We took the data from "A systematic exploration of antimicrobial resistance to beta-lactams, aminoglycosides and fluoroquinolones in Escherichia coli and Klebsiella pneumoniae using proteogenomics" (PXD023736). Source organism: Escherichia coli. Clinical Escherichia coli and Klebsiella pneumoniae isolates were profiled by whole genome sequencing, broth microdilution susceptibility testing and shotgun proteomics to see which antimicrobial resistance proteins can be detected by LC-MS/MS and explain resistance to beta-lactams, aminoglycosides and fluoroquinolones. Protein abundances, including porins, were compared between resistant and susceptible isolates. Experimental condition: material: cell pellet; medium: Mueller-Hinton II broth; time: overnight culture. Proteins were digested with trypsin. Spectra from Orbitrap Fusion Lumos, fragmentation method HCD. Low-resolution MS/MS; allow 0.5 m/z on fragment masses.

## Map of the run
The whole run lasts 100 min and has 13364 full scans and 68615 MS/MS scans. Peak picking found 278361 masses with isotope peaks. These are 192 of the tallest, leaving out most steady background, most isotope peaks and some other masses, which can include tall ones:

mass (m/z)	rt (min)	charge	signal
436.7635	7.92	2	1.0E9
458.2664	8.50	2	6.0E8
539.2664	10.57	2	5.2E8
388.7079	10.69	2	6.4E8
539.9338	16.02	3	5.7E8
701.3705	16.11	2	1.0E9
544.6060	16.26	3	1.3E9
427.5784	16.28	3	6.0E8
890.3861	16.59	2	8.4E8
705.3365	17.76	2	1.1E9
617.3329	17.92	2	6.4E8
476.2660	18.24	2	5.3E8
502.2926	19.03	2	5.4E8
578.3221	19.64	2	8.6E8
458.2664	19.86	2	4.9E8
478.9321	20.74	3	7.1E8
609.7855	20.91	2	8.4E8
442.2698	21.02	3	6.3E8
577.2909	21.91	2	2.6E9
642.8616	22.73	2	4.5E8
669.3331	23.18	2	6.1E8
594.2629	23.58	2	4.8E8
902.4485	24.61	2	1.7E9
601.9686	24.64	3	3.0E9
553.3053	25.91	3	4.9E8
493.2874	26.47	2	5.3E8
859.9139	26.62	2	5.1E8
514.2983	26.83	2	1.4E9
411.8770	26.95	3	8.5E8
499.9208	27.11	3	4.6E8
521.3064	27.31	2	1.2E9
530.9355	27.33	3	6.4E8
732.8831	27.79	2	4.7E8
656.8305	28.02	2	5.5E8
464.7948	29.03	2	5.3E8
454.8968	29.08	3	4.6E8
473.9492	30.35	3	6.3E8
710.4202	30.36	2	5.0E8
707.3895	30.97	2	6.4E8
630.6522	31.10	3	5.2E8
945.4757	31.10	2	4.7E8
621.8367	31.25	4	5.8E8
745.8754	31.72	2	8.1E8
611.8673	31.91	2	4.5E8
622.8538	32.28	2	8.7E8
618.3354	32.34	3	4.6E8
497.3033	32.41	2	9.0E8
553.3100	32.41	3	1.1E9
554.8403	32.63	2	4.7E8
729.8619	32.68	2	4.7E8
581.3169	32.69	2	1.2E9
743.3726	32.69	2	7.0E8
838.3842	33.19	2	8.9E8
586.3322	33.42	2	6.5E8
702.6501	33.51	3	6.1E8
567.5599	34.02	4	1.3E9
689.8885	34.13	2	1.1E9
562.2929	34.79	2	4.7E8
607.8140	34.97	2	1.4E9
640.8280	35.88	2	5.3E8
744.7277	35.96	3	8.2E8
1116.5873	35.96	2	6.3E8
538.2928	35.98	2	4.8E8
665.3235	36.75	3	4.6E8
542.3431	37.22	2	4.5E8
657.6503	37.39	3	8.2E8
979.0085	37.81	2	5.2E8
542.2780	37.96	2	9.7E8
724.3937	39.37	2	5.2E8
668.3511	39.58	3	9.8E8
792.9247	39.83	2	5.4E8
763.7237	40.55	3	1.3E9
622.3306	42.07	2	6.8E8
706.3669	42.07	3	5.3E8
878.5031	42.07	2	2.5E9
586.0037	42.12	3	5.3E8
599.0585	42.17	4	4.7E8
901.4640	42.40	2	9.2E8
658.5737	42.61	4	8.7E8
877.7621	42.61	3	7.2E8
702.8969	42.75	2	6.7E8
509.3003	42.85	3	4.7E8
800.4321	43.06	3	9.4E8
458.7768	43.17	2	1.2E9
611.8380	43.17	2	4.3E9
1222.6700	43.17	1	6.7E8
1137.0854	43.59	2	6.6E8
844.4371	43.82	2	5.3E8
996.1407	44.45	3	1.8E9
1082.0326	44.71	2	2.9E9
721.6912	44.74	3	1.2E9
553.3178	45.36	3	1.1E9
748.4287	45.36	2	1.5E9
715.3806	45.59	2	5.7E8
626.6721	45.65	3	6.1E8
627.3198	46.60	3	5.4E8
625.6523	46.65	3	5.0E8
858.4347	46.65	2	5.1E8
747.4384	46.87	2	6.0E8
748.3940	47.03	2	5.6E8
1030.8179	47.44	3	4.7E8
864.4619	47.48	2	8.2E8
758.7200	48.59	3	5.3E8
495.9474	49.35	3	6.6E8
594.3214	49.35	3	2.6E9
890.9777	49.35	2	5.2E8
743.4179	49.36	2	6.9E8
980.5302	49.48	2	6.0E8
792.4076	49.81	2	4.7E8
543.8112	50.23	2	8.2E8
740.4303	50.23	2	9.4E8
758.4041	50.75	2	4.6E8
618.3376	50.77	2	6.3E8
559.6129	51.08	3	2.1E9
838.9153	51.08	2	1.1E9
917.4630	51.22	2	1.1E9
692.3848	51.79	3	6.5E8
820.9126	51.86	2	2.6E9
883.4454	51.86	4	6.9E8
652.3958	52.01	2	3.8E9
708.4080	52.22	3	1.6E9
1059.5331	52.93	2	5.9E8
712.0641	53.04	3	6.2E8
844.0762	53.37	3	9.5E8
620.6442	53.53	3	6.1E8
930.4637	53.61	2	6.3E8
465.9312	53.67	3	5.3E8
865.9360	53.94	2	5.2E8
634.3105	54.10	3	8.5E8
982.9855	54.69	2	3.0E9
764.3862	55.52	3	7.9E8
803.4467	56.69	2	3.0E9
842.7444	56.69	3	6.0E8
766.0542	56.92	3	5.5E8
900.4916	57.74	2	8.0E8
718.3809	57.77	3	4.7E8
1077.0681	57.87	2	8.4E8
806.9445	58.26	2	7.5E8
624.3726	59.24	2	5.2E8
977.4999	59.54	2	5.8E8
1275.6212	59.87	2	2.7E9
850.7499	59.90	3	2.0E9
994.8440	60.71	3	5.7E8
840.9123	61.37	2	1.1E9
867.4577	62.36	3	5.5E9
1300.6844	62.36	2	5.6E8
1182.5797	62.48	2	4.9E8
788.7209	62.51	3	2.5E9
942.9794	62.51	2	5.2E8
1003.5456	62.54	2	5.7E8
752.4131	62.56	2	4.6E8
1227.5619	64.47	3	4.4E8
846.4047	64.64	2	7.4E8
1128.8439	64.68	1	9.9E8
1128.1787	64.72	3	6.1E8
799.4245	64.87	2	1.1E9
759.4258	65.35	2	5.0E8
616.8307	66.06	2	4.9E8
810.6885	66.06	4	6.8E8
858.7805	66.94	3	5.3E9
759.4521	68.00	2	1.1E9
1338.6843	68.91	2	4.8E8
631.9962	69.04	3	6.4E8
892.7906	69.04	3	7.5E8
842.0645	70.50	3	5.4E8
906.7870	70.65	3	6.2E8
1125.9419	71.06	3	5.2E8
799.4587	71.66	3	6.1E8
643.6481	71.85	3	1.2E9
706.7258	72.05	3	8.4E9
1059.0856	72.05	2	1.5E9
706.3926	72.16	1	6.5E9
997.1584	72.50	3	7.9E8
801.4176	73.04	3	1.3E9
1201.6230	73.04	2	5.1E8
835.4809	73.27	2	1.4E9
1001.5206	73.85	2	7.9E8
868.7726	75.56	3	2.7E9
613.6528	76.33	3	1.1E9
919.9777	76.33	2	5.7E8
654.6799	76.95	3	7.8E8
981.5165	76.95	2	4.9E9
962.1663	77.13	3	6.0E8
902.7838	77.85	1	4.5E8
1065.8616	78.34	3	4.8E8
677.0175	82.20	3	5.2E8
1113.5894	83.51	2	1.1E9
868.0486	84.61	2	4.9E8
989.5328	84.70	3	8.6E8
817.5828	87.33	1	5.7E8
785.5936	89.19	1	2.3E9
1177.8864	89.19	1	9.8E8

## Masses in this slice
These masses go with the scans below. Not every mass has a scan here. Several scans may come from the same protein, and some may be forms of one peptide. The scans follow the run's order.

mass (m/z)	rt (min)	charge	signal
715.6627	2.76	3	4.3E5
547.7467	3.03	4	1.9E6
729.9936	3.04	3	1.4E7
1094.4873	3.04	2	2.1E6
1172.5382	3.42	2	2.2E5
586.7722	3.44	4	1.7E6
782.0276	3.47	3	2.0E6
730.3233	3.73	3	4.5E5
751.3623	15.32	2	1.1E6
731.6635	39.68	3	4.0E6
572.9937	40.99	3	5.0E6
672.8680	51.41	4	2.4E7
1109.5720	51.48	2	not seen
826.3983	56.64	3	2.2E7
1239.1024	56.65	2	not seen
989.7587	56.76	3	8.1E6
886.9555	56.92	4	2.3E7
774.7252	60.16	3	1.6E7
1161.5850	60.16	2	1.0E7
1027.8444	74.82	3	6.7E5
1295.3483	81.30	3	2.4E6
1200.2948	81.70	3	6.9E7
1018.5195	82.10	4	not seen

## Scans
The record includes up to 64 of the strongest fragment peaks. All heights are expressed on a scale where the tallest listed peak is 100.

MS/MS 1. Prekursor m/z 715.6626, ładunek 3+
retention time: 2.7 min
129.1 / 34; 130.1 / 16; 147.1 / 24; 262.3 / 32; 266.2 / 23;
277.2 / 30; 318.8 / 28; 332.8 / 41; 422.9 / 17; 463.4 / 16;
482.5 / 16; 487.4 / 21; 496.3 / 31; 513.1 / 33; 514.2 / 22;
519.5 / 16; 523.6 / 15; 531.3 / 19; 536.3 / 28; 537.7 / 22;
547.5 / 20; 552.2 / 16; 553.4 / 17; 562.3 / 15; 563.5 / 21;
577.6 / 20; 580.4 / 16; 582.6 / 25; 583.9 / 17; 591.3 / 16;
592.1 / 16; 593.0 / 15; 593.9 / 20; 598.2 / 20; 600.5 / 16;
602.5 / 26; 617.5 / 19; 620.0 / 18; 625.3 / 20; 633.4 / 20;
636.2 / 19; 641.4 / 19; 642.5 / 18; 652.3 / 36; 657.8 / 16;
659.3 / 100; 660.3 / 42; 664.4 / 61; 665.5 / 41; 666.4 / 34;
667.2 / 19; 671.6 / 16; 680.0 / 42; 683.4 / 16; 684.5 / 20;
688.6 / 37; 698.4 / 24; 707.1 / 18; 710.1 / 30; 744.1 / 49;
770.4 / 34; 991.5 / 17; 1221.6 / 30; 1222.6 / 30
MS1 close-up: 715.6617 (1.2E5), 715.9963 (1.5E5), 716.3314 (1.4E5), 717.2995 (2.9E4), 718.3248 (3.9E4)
Assignments: y1 = 147.1, y2 = 262.3, y5 = 562.3, y6 = 659.3, b4 = 536.3, b5 = 664.4, b5²⁺ = 332.8, b8 = 991.5, b10 = 1221.6, b11²⁺ = 680.0, b12²⁺ = 744.1, y7-NH3 = 770.4, y11-H2O²⁺ = 633.4, b2-NH3 = 277.2, b10-H2O²⁺ = 602.5, a2 = 266.2, a1 or y1-H2O = 129.1, b8²⁺ or b12³⁺ = 496.3, y6 M+1 = 660.3
Proposed peptides:
- RHNQQPTETEHQPGNEDK: confident
Protein: Hydrogenase-1 small chain (hyaA, P69739)

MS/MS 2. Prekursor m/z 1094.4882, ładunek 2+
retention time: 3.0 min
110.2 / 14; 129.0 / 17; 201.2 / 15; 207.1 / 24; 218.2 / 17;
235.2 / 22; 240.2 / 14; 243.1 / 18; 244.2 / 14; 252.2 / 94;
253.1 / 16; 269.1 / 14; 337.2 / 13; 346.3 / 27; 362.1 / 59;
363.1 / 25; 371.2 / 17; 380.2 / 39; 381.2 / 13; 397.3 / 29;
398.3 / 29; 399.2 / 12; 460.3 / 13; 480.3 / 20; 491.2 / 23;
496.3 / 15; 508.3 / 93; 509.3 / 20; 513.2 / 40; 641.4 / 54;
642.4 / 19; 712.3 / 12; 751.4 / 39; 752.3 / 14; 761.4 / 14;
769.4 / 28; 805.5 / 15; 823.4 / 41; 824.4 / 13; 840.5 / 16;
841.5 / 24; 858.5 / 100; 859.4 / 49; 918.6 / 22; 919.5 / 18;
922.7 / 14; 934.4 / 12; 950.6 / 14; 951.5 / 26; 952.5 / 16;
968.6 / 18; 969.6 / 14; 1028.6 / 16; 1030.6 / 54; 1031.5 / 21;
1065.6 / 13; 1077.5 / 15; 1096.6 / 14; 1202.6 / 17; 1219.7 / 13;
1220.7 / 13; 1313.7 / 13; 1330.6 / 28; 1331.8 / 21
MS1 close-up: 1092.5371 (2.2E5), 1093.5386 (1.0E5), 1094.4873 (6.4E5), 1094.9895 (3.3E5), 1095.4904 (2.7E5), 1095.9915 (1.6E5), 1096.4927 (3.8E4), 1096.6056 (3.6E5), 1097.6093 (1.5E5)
Assignments: y2 = 218.2, y3 = 346.3, y7 = 761.4, y8 = 858.5, b2 = 252.2, b3 = 380.2, b4 = 508.3, b9 = 1065.6, b10 = 1202.6, b11 = 1330.6, y2-NH3 = 201.2, b2-NH3 = 235.2, b3-H2O = 362.1, b4-NH3 = 491.2, a4 = 480.3, b3 M+1 = 381.2, b4 M+1 = 509.3, y8 M+1 = 859.4, b11 M+1 = 1331.8
Proposed peptides:
- HNQQPTETEHQPGNEDKQA: confident
Protein: Hydrogenase-1 small chain (hyaA, P69739)

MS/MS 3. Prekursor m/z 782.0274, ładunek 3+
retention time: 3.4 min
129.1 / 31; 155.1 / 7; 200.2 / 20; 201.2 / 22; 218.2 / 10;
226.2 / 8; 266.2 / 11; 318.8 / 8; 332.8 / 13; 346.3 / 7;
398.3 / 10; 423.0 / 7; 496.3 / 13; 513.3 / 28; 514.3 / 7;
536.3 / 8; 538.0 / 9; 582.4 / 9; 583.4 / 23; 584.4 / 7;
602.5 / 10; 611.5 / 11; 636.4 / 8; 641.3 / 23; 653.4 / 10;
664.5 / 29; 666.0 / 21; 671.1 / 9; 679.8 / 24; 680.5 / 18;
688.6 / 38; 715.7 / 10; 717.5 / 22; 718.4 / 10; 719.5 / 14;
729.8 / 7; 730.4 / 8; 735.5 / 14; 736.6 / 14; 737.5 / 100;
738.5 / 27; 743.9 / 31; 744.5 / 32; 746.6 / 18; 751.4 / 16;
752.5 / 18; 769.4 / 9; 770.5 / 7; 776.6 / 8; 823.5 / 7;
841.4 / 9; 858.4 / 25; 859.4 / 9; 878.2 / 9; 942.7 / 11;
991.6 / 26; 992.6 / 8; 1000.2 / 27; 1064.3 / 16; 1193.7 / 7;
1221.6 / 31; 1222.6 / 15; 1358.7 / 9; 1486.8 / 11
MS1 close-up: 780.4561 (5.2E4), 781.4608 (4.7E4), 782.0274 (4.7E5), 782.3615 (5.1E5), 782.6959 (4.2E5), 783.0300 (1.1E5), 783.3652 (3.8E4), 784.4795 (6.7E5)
Against scan 2, this peptide measures about 156.10 Da heavier. Shared peaks include that scan's y2, y3 and y8. Shifted by that mass: scan 2's b3 to 536.3 (b4 here), b4 to 664.5 (b5 here), b9 to 1221.6 (b10 here), b10 to 1358.7 (b11 here), b11 to 1486.8 (b12 here).
Assignments: y2 = 218.2, y3 = 346.3, y8 = 858.4, y19³⁺ = 730.4, b4 = 536.3, b5 = 664.5, b5²⁺ = 332.8, b8 = 991.6, b10 = 1221.6, b10²⁺ = 611.5, b11 = 1358.7, b11²⁺ = 679.8, b12 = 1486.8, b12²⁺ = 743.9, b15²⁺ = 878.2, b16²⁺ = 942.7, b17²⁺ = 1000.2, b18²⁺ = 1064.3, b19³⁺ = 752.5, y2-H2O = 200.2, y2-NH3 = 201.2, b10-H2O²⁺ = 602.5, b11-H2O²⁺ = 671.1, a1 = 129.1, a2 = 266.2, a5 = 636.4, b8²⁺ or b12³⁺ = 496.3, y8 M+1 = 859.4, b8 M+1 = 992.6, b10 M+1 = 1222.6
Proposed peptides:
- RHNQQPTETEHQPGNEDKQA: confident
Protein: Hydrogenase-1 small chain (hyaA, P69739)

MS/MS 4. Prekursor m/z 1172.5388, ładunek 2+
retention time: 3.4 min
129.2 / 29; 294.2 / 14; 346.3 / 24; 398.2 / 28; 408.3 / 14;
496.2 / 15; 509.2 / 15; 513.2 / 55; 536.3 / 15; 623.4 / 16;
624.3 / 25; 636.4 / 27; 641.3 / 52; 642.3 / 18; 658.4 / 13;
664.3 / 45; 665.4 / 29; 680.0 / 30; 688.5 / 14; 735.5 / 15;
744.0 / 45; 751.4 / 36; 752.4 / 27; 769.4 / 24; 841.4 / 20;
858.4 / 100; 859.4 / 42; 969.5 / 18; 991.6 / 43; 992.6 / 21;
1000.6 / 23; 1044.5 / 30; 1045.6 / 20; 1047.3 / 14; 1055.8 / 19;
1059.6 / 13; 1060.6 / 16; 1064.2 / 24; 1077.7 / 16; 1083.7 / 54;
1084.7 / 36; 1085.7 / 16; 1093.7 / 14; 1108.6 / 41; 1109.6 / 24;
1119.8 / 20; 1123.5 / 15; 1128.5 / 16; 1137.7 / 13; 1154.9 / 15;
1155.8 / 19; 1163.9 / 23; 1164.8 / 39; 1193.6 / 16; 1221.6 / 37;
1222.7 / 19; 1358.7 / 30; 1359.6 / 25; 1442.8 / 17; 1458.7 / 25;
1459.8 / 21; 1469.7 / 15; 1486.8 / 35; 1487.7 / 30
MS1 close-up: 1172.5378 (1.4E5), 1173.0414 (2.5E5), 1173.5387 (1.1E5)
Same neutral mass as scan 3, at another charge and at about the same time. The peaks in common include scan 3's b10, b11, b11²⁺, b12, b12²⁺, b18²⁺, y3 and y8.
Assignments: y3 = 346.3, y8 = 858.4, y10 = 1123.5, b2 = 294.2, b3 = 408.3, b4 = 536.3, b5 = 664.3, b8 = 991.6, b10 = 1221.6, b11 = 1358.7, b11²⁺ = 680.0, b12 = 1486.8, b12²⁺ = 744.0, b18²⁺ = 1064.2, b12-NH3 = 1469.7, a1 = 129.2, a5 = 636.4, a10 = 1193.6, a12 = 1458.7, y8-NH3 or y15²⁺ = 841.4, precursor-H2O²⁺ = 1163.9, y8 M+1 = 859.4, b8 M+1 = 992.6, b10 M+1 = 1222.7, b11 M+1 = 1359.6, b12 M+1 = 1487.7
Proposed peptides:
- RHNQQPTETEHQPGNEDKQA: confident
Protein: Hydrogenase-1 small chain (hyaA, P69739)

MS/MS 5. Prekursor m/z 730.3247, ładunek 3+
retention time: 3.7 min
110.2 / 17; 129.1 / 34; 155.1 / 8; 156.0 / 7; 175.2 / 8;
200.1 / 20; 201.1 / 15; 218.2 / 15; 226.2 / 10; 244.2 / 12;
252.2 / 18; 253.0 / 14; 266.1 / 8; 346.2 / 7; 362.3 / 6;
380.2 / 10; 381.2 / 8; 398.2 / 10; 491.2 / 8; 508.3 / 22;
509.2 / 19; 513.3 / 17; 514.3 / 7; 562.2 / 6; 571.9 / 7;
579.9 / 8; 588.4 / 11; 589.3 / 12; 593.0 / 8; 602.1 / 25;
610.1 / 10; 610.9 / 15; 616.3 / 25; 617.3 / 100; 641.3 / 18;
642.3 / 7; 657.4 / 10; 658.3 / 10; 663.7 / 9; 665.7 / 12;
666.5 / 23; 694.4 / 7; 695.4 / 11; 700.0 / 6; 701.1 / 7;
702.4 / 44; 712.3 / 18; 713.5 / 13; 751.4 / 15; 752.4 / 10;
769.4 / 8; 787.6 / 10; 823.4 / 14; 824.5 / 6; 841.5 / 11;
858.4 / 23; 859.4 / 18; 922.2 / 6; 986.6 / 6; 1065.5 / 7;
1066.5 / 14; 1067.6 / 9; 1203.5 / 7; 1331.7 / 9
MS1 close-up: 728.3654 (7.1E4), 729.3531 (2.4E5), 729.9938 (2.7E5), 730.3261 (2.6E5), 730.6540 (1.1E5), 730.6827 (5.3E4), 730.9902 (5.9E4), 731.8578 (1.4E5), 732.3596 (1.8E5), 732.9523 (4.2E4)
Assignments: y2 = 218.2, y3 = 346.2, y8 = 858.4, y10²⁺ = 562.2, b9 = 1066.5, b10 = 1203.5, b11²⁺ = 666.5, y2-H2O = 200.1, b4-H2O = 491.2, b5-H2O = 588.4, b5-NH3 = 589.3, b11-H2O²⁺ = 657.4, b9 M+1 = 1067.6
Proposed peptides:
- HN(deam)QQPTETEHQPGNEDKQA: tentative
- HNQQ(deam)PTETEHQPGNEDKQA: doubtful
- HNQ(deam)QPTETEHQPGNEDKQA: doubtful
The fragments leave the site open.
Protein: Hydrogenase-1 small chain (hyaA, P69739), if the peptide is right

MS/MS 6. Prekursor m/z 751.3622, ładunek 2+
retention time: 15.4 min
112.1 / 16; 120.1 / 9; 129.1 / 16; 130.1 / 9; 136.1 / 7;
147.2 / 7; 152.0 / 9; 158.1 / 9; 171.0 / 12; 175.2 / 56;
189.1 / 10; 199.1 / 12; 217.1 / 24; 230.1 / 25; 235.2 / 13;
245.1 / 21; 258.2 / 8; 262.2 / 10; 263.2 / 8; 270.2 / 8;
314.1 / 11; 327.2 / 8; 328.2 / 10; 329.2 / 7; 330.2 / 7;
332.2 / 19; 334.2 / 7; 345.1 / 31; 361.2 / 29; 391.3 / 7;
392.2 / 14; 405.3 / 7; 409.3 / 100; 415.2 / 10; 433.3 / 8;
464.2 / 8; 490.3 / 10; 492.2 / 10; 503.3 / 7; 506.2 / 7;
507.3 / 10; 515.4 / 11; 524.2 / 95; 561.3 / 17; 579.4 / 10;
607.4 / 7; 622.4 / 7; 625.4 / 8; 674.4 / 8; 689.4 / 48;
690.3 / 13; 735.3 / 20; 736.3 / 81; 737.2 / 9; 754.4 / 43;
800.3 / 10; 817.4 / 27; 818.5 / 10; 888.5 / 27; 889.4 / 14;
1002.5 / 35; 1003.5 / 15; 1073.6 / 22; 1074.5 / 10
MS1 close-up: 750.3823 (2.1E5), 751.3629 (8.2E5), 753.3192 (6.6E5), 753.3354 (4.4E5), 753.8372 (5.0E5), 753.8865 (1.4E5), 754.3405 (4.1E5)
Assignments: none
Proposed peptides: unknown

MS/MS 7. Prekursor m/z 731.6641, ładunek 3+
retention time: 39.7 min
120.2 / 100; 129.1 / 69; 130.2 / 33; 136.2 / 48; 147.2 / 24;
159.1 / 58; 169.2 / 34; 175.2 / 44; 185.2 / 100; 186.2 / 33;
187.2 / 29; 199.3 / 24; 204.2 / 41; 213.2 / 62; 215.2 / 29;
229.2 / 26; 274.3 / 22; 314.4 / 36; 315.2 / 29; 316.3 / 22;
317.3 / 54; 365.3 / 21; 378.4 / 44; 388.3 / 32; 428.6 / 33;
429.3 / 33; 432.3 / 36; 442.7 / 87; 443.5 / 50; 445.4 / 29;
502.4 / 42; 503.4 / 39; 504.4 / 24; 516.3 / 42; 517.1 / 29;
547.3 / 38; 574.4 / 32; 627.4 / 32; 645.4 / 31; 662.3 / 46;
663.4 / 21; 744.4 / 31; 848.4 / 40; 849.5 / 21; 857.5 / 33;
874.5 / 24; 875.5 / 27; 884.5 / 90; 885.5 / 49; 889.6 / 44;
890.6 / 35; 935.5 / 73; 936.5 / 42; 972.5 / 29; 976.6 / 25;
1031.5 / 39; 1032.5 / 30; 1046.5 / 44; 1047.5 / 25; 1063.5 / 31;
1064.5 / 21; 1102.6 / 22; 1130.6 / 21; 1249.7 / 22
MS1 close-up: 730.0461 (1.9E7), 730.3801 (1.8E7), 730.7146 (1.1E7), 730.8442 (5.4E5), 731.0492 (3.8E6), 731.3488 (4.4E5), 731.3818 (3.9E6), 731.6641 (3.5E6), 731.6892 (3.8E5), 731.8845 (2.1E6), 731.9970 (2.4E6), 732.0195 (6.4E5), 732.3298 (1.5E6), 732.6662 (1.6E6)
Assignments: y1 = 175.2, y3 = 317.3, y4 = 432.3, y5 = 547.3, y5²⁺ = 274.3, y6 = 662.3, y7 = 848.4, y8 = 935.5, y9 = 1063.5, b3 = 365.3, b5 = 627.4, b5²⁺ = 314.4, b7²⁺ = 378.4, b8 = 884.5, b8²⁺ = 442.7, b9 = 1031.5, b9²⁺ = 516.3, b10 = 1130.6, y2-NH3 = 229.2, a1 = 129.1, a10 = 1102.6, imm(F) = 120.2, imm(W) = 159.1, y6 M+1 = 663.4, y7 M+1 = 849.5, b8 M+1 = 885.5, y8 M+1 = 936.5, b9 M+1 = 1032.5, y9 M+1 = 1064.5
Proposed peptides:
- RAHFDAGEFVQSWDDDAAR: confident
Protein: Hydrogenase-1 small chain (hyaA, P69739)

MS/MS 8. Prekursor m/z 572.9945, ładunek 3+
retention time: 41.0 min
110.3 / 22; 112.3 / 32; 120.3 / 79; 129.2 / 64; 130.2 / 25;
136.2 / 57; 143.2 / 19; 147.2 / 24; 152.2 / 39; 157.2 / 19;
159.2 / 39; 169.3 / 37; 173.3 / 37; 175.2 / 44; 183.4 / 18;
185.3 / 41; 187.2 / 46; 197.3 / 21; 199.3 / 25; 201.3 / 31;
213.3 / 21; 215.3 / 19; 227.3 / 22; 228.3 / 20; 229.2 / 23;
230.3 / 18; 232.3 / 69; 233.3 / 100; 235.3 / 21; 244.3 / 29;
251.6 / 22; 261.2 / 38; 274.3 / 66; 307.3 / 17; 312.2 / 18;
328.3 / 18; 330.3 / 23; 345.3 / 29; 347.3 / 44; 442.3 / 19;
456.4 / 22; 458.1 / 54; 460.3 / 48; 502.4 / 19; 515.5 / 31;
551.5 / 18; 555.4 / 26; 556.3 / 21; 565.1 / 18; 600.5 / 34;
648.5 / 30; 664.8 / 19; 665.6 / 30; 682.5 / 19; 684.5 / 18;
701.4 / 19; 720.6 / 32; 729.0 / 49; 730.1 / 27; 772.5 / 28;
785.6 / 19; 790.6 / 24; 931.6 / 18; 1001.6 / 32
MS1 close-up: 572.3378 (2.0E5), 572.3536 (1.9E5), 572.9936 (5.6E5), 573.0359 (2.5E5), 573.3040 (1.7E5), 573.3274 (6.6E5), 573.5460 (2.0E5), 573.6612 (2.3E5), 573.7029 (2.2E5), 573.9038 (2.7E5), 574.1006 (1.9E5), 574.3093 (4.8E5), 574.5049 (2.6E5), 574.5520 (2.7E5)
Assignments: y1 = 175.2, y2 = 232.3, y3 = 347.3, y4 = 460.3, y6 = 701.4, y7 = 772.5, y9 = 1001.6, y13²⁺ = 729.0, b2 = 261.2, y1-H2O = 157.2, y5-H2O = 555.4, y6-NH3 = 684.5, a2 = 233.3, imm(F) = 120.3
Proposed peptides:
- IFVDKLTQAQLIN(deam)GR: confident
Protein: Uncharacterized protein YaiL (yaiL, P51024)

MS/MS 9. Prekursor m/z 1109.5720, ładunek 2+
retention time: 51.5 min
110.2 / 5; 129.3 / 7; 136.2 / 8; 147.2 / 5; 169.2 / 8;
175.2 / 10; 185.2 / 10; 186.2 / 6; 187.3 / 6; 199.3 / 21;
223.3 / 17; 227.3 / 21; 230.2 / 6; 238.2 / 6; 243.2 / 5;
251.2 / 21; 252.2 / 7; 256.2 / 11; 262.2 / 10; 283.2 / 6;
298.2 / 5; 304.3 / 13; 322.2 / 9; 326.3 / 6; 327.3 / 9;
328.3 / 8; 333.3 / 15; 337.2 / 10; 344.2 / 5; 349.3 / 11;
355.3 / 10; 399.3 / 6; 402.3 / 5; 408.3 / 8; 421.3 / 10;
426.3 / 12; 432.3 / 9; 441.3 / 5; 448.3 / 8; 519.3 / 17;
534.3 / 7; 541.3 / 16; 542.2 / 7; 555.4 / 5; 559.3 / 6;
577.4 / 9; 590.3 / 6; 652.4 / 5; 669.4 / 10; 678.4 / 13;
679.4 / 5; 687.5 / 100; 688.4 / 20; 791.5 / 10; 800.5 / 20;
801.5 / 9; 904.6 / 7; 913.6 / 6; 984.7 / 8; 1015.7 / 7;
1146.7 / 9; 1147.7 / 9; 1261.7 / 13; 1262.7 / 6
Assignments: y1 = 147.2, y2 = 262.2, y3 = 333.3, y4 = 432.3, y5 = 519.3, y6 = 590.3, y7 = 687.5, y8 = 800.5, y9 = 913.6, y10 = 984.7, y11 = 1147.7, b2 = 227.3, b3 = 326.3, b4 = 441.3, b5 = 555.4, b6 = 669.4, y1-H2O = 129.3, b6-NH3 = 652.4, a2 = 199.3, a3 = 298.2, imm(Y) = 136.2, y7 M+1 = 688.4, y8 M+1 = 801.5
Proposed peptides:
- LLVDNNSEGEYAIIPASVADK: fairly confident
Protein: Uncharacterized protein YaiL (yaiL, P51024)

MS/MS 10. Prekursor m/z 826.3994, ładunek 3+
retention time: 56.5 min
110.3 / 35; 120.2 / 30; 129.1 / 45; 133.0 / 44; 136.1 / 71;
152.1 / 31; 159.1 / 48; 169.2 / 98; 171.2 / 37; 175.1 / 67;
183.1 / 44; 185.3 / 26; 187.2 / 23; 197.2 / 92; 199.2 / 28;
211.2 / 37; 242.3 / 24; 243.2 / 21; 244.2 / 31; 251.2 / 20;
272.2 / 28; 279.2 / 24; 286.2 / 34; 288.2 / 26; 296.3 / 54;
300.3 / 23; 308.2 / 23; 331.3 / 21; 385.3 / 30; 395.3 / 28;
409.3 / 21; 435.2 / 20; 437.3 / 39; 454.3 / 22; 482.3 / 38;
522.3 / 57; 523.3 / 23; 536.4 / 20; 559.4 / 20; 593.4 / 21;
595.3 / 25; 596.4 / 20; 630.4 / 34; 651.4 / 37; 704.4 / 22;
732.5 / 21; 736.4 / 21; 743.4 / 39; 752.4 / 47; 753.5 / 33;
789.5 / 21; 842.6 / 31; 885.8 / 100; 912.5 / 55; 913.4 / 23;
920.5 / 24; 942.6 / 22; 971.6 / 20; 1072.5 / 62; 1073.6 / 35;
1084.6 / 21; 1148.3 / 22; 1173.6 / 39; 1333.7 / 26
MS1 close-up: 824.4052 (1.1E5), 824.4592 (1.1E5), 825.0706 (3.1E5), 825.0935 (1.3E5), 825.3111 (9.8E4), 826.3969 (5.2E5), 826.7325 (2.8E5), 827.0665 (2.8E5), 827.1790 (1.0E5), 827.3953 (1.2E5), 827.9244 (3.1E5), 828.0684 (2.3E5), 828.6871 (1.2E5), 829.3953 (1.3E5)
Assignments: y1 = 175.1, y2 = 288.2, y3 = 435.2, y4 = 522.3, y5 = 651.4, y6 = 752.4, y7 = 912.5, y8 = 1072.5, y9 = 1173.6, y10 = 1333.7, y14²⁺ = 885.8, y17²⁺ = 1084.6, b2 = 211.2, b4 = 409.3, b5 = 595.3, a2 = 183.1, imm(H) = 110.3, imm(F) = 120.2, imm(W) = 159.1, y4 M+1 = 523.3, y7 M+1 = 913.4, y8 M+1 = 1073.6
Proposed peptides:
- IPVVWIHGLEC(cam)TC(cam)C(cam)TESFIR: confident
Protein: Hydrogenase-1 small chain (hyaA, P69739)

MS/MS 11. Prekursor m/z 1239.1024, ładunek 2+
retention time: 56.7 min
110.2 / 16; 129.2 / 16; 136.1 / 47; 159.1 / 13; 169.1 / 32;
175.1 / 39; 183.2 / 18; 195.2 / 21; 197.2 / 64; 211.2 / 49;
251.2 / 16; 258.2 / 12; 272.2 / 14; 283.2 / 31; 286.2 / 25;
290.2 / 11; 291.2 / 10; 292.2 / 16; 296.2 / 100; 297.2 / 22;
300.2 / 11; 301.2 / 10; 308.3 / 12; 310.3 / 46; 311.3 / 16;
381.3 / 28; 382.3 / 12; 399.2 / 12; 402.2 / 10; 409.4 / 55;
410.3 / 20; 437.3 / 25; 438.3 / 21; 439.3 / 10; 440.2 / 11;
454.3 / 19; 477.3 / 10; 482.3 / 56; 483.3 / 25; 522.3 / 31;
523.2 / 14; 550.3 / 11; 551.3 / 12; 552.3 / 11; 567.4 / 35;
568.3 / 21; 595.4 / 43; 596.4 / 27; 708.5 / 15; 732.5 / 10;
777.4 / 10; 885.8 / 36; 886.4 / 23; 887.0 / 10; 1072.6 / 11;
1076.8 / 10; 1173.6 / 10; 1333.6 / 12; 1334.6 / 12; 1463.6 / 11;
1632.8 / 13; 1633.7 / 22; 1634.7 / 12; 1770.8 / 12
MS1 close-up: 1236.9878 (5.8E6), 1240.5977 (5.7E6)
Same neutral mass as scan 10, in a different charge state and at about the same time. Recurring here: that scan's b4, b5, y1, y4, y8, y9, y10 and y14²⁺.
Assignments: y1 = 175.1, y4 = 522.3, y8 = 1072.6, y9 = 1173.6, y10 = 1333.6, y13 = 1632.8, y14²⁺ = 885.8, b2 = 211.2, b3 = 310.3, b4 = 409.4, b5 = 595.4, b6 = 708.5, b3-H2O = 292.2, a2 = 183.2, a4 = 381.3, a5 = 567.4, imm(H) = 110.2, imm(W) = 159.1, b4 M+1 = 410.3, y4 M+1 = 523.2, y10 M+1 = 1334.6
Proposed peptides:
- IPVVWIHGLEC(cam)TC(cam)C(cam)TESFIR: fairly confident
Protein: Hydrogenase-1 small chain (hyaA, P69739)

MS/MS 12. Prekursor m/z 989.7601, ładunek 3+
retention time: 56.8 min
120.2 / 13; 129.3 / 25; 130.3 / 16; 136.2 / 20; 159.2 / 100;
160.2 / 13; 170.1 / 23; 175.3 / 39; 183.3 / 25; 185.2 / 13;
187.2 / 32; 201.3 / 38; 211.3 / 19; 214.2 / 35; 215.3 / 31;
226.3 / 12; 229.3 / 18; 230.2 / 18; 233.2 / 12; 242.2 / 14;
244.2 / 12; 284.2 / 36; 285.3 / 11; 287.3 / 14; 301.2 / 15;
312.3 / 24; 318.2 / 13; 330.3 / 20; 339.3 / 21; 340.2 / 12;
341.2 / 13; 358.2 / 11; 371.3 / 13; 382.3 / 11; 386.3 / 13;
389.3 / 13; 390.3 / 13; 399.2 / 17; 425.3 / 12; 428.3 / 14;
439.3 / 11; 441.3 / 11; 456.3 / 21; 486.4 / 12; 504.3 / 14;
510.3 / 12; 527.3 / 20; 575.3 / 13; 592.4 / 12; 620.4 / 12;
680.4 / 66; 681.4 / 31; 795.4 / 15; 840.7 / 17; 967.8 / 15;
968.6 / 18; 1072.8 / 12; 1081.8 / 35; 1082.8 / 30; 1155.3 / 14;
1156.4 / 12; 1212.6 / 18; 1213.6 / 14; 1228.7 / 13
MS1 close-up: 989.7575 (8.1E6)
Assignments: y1 = 175.3, y4²⁺ = 312.3, y5 = 680.4, y6 = 795.4, y10 = 1212.6, y14²⁺ = 840.7, y19²⁺ = 1081.8, b2 = 301.2, b2-NH3 = 284.2, b3-NH3 = 399.2, b4-NH3 = 456.3, y20²⁺ or y9 = 1155.3, imm(F) = 120.2, imm(W) = 159.2, y5 M+1 = 681.4, y10 M+1 = 1213.6
Proposed peptides:
- WNDGVSFPIQSGHGC(cam)LGC(cam)AEN(deam)GFWDR: fairly confident
Protein: Hydrogenase-1 small chain (hyaA, P69739)

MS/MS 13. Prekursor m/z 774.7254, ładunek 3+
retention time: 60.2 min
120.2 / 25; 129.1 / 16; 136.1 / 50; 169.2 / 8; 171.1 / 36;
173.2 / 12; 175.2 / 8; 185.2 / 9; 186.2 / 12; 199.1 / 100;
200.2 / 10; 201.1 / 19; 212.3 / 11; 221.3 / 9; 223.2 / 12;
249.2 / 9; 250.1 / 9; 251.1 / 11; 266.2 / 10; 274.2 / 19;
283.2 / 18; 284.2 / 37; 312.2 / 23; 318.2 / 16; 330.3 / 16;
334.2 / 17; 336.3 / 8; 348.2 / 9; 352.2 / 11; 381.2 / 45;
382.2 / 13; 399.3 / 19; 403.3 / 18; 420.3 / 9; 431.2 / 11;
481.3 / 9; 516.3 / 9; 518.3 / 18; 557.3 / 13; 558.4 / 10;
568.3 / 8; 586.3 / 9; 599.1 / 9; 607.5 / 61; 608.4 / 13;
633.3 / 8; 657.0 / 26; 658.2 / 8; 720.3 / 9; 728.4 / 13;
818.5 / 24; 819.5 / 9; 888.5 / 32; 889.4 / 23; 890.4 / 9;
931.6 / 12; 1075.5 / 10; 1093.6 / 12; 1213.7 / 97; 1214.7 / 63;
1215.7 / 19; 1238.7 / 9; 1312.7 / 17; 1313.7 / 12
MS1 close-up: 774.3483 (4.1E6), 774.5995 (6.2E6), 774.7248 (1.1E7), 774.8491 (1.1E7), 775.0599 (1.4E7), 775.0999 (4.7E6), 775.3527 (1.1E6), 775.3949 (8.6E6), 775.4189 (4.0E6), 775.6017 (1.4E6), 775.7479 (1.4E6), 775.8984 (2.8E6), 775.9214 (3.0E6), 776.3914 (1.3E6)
Assignments: y1 = 175.2, y10²⁺ = 607.5, y15²⁺ = 888.5, b2 = 201.1, b10²⁺ = 481.3, a2 = 173.2, imm(Y) = 136.1
Proposed peptides:
- LSGAAM(ox)LTVTM(ox)VRKADYSGYR: fairly confident
Protein: Lipid A biosynthesis palmitoleoyltransferase (lpxP, P0ACV2)

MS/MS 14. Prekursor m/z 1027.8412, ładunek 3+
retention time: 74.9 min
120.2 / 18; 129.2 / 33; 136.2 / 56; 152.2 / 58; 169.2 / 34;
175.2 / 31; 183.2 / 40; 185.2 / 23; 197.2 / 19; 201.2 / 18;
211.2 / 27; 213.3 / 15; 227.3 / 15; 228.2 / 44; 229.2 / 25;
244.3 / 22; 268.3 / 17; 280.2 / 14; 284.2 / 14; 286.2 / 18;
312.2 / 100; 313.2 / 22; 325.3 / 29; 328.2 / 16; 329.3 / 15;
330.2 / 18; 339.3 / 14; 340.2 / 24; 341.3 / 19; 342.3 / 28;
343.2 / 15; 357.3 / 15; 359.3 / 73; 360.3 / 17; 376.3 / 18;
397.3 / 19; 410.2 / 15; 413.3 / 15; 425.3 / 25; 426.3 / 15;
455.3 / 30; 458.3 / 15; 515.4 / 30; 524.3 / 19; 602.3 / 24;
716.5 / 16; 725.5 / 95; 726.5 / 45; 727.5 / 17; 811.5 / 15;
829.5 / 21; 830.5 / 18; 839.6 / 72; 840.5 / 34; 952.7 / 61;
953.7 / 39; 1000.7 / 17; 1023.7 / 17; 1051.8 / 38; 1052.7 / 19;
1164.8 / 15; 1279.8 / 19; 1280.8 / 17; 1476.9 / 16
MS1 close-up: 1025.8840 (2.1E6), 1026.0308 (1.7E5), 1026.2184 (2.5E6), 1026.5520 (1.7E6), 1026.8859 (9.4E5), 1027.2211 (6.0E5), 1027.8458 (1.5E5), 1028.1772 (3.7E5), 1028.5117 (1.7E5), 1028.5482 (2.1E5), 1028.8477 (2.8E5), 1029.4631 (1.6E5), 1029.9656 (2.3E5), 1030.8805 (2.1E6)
Assignments: y1 = 175.2, y3 = 359.3, y4 = 458.3, y5 = 515.4, y7 = 725.5, y8 = 839.6, y9 = 952.7, y10 = 1051.8, y11 = 1164.8, y12 = 1279.8, b2 = 228.2, b3 = 325.3, b5²⁺ = 284.2, b7 = 829.5, y2-H2O = 244.3, y3-NH3 = 342.3, b2-NH3 = 211.2, b7-H2O = 811.5, imm(Y) = 136.2, y3 M+1 = 360.3, y7 M+1 = 726.5, y8 M+1 = 840.5, y9 M+1 = 953.7, y10 M+1 = 1052.7, y12 M+1 = 1280.8
Proposed peptides:
- INPIEDM(ox)PYDENGTPVDIVLNPLGVPSR selected as M+1: fairly confident
Protein: DNA-directed RNA polymerase subunit beta (rpoB, P0A8V4)

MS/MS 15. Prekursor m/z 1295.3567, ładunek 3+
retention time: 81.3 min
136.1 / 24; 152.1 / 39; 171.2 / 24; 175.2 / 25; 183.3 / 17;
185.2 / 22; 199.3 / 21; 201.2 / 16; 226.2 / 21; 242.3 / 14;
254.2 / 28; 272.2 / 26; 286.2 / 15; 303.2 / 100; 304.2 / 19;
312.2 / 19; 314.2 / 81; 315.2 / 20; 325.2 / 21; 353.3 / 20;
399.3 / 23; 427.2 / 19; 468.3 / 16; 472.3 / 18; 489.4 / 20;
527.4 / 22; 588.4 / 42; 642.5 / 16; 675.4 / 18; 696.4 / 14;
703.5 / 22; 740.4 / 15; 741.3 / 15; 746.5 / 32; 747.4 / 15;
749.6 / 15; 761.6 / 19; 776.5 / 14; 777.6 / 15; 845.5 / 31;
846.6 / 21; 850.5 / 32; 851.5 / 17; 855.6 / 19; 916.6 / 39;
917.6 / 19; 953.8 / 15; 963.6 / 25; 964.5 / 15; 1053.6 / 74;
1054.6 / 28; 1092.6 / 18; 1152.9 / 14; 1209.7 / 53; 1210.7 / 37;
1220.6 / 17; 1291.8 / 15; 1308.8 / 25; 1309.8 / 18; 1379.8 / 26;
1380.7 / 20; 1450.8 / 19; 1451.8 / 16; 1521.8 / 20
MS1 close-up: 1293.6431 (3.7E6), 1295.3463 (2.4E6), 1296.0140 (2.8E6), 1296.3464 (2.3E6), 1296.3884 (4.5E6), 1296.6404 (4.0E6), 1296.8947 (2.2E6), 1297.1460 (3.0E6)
Assignments: y1 = 175.2, y2 = 303.2, y2²⁺ = 152.1, y5 = 588.4, y6 = 675.4, y7 = 746.5, y8 = 845.5, y9 = 916.6, y10 = 1053.6, y10²⁺ = 527.4, y12 = 1209.7, y13 = 1308.8, y14 = 1379.8, y15 = 1450.8, y16 = 1521.8, y16²⁺ = 761.6, b2 = 199.3, b3 = 314.2, b4 = 427.2, b15²⁺ = 777.6, b17²⁺ = 855.6, y13-NH3 = 1291.8, a2 = 171.2, a4 = 399.3, y2-NH3 or a3 = 286.2, y7 M+1 = 747.4, y8 M+1 = 846.6, y9 M+1 = 917.6, y12 M+1 = 1210.7, y14 M+1 = 1380.7, y15 M+1 = 1451.8
Proposed peptides:
- VVDIPQMGTHSTADTVGLTALGVVAAAVGVHAVASAVDQR: confident
Protein: Hydrogenase-1 small chain (hyaA, P69739)

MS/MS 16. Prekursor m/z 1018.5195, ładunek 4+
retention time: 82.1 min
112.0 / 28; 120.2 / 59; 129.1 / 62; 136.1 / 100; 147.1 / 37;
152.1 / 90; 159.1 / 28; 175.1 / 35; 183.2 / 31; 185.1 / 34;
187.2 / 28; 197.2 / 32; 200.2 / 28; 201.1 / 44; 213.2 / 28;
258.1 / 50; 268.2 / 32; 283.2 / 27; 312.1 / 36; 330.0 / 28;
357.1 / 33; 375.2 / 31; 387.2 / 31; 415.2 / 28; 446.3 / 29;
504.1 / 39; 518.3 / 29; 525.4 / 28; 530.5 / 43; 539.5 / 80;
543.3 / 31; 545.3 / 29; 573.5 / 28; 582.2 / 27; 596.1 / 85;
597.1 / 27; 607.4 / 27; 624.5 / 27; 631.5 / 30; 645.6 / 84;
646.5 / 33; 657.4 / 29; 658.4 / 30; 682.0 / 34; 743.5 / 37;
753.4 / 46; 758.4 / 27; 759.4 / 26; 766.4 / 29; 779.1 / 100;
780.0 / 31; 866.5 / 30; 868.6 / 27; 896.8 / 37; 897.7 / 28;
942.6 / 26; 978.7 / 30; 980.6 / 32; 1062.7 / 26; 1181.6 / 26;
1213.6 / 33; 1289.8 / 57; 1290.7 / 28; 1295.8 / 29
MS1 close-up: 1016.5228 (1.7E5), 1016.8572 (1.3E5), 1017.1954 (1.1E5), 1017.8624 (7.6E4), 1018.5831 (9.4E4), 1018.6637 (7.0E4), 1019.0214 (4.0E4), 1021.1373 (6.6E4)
Assignments: y1 = 147.1, y3 = 375.2, y6 = 753.4, y7 = 866.5, y10 = 1181.6, y11 = 1295.8, y17²⁺ = 942.6, b5 = 525.4, b10²⁺ = 504.1, b11²⁺ = 539.5, b12²⁺ = 596.1, b13 = 1289.8, b13²⁺ = 645.6, b15²⁺ = 743.5, b16²⁺ = 779.1, b20²⁺ = 980.6, y1-H2O = 129.1, a2 = 200.2, imm(F) = 120.2, b13 M+1 = 1290.7
Proposed peptides:
- KVAILN(deam)GAHTALVPVAFQAGLDTVGEAMNDAEIC(cam)AFVEK: leaning
Protein: Altronate oxidoreductase (uxaB, P0A6L8), if the peptide is right

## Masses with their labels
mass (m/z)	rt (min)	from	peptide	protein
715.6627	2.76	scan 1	RHNQQPTETEHQPGNEDK	hyaA
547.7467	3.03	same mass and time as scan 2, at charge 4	HNQQPTETEHQPGNEDKQA	hyaA
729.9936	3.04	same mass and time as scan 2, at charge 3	HNQQPTETEHQPGNEDKQA	hyaA
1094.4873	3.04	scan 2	HNQQPTETEHQPGNEDKQA	hyaA
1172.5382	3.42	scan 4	RHNQQPTETEHQPGNEDKQA	hyaA
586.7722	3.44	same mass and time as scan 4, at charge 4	RHNQQPTETEHQPGNEDKQA	hyaA
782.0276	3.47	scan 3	RHNQQPTETEHQPGNEDKQA	hyaA
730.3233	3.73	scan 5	HN(deam)QQPTETEHQPGNEDKQA (only a guess)	hyaA, if the peptide is right
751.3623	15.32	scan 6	not assigned	-
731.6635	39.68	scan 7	RAHFDAGEFVQSWDDDAAR	hyaA
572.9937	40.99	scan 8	IFVDKLTQAQLIN(deam)GR	yaiL
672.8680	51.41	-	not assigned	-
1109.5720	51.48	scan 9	LLVDNNSEGEYAIIPASVADK	yaiL
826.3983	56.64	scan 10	IPVVWIHGLEC(cam)TC(cam)C(cam)TESFIR	hyaA
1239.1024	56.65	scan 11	IPVVWIHGLEC(cam)TC(cam)C(cam)TESFIR	hyaA
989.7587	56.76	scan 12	WNDGVSFPIQSGHGC(cam)LGC(cam)AEN(deam)GFWDR	hyaA
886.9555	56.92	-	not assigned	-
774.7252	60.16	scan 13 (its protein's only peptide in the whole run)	LSGAAM(ox)LTVTM(ox)VRKADYSGYR	lpxP (rests on one peptide)
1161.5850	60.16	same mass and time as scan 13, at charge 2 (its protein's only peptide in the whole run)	LSGAAM(ox)LTVTM(ox)VRKADYSGYR	lpxP (rests on one peptide)
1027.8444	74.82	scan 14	INPIEDM(ox)PYDENGTPVDIVLNPLGVPSR selected as M+1	rpoB
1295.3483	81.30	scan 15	VVDIPQMGTHSTADTVGLTALGVVAAAVGVHAVASAVDQR	hyaA
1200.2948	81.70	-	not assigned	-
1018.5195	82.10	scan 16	KVAILN(deam)GAHTALVPVAFQAGLDTVGEAMNDAEIC(cam)AFVEK (uncertain)	uxaB, if the peptide is right

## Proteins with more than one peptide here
- Scans 1, 2, 3, 4, 7, 10, 11, 12 and 15: 7 peptides of Hydrogenase-1 small chain (hyaA, P69739). These scans cover residues 52-71, 238-256, 280-305, 312-351 and 353-372 of its 372 residues. Scan 5 may belong here too.
- Scans 8 and 9: 2 peptides of Uncharacterized protein YaiL (yaiL, P51024). These scans cover residues 102-116 and 122-142 of its 179 residues.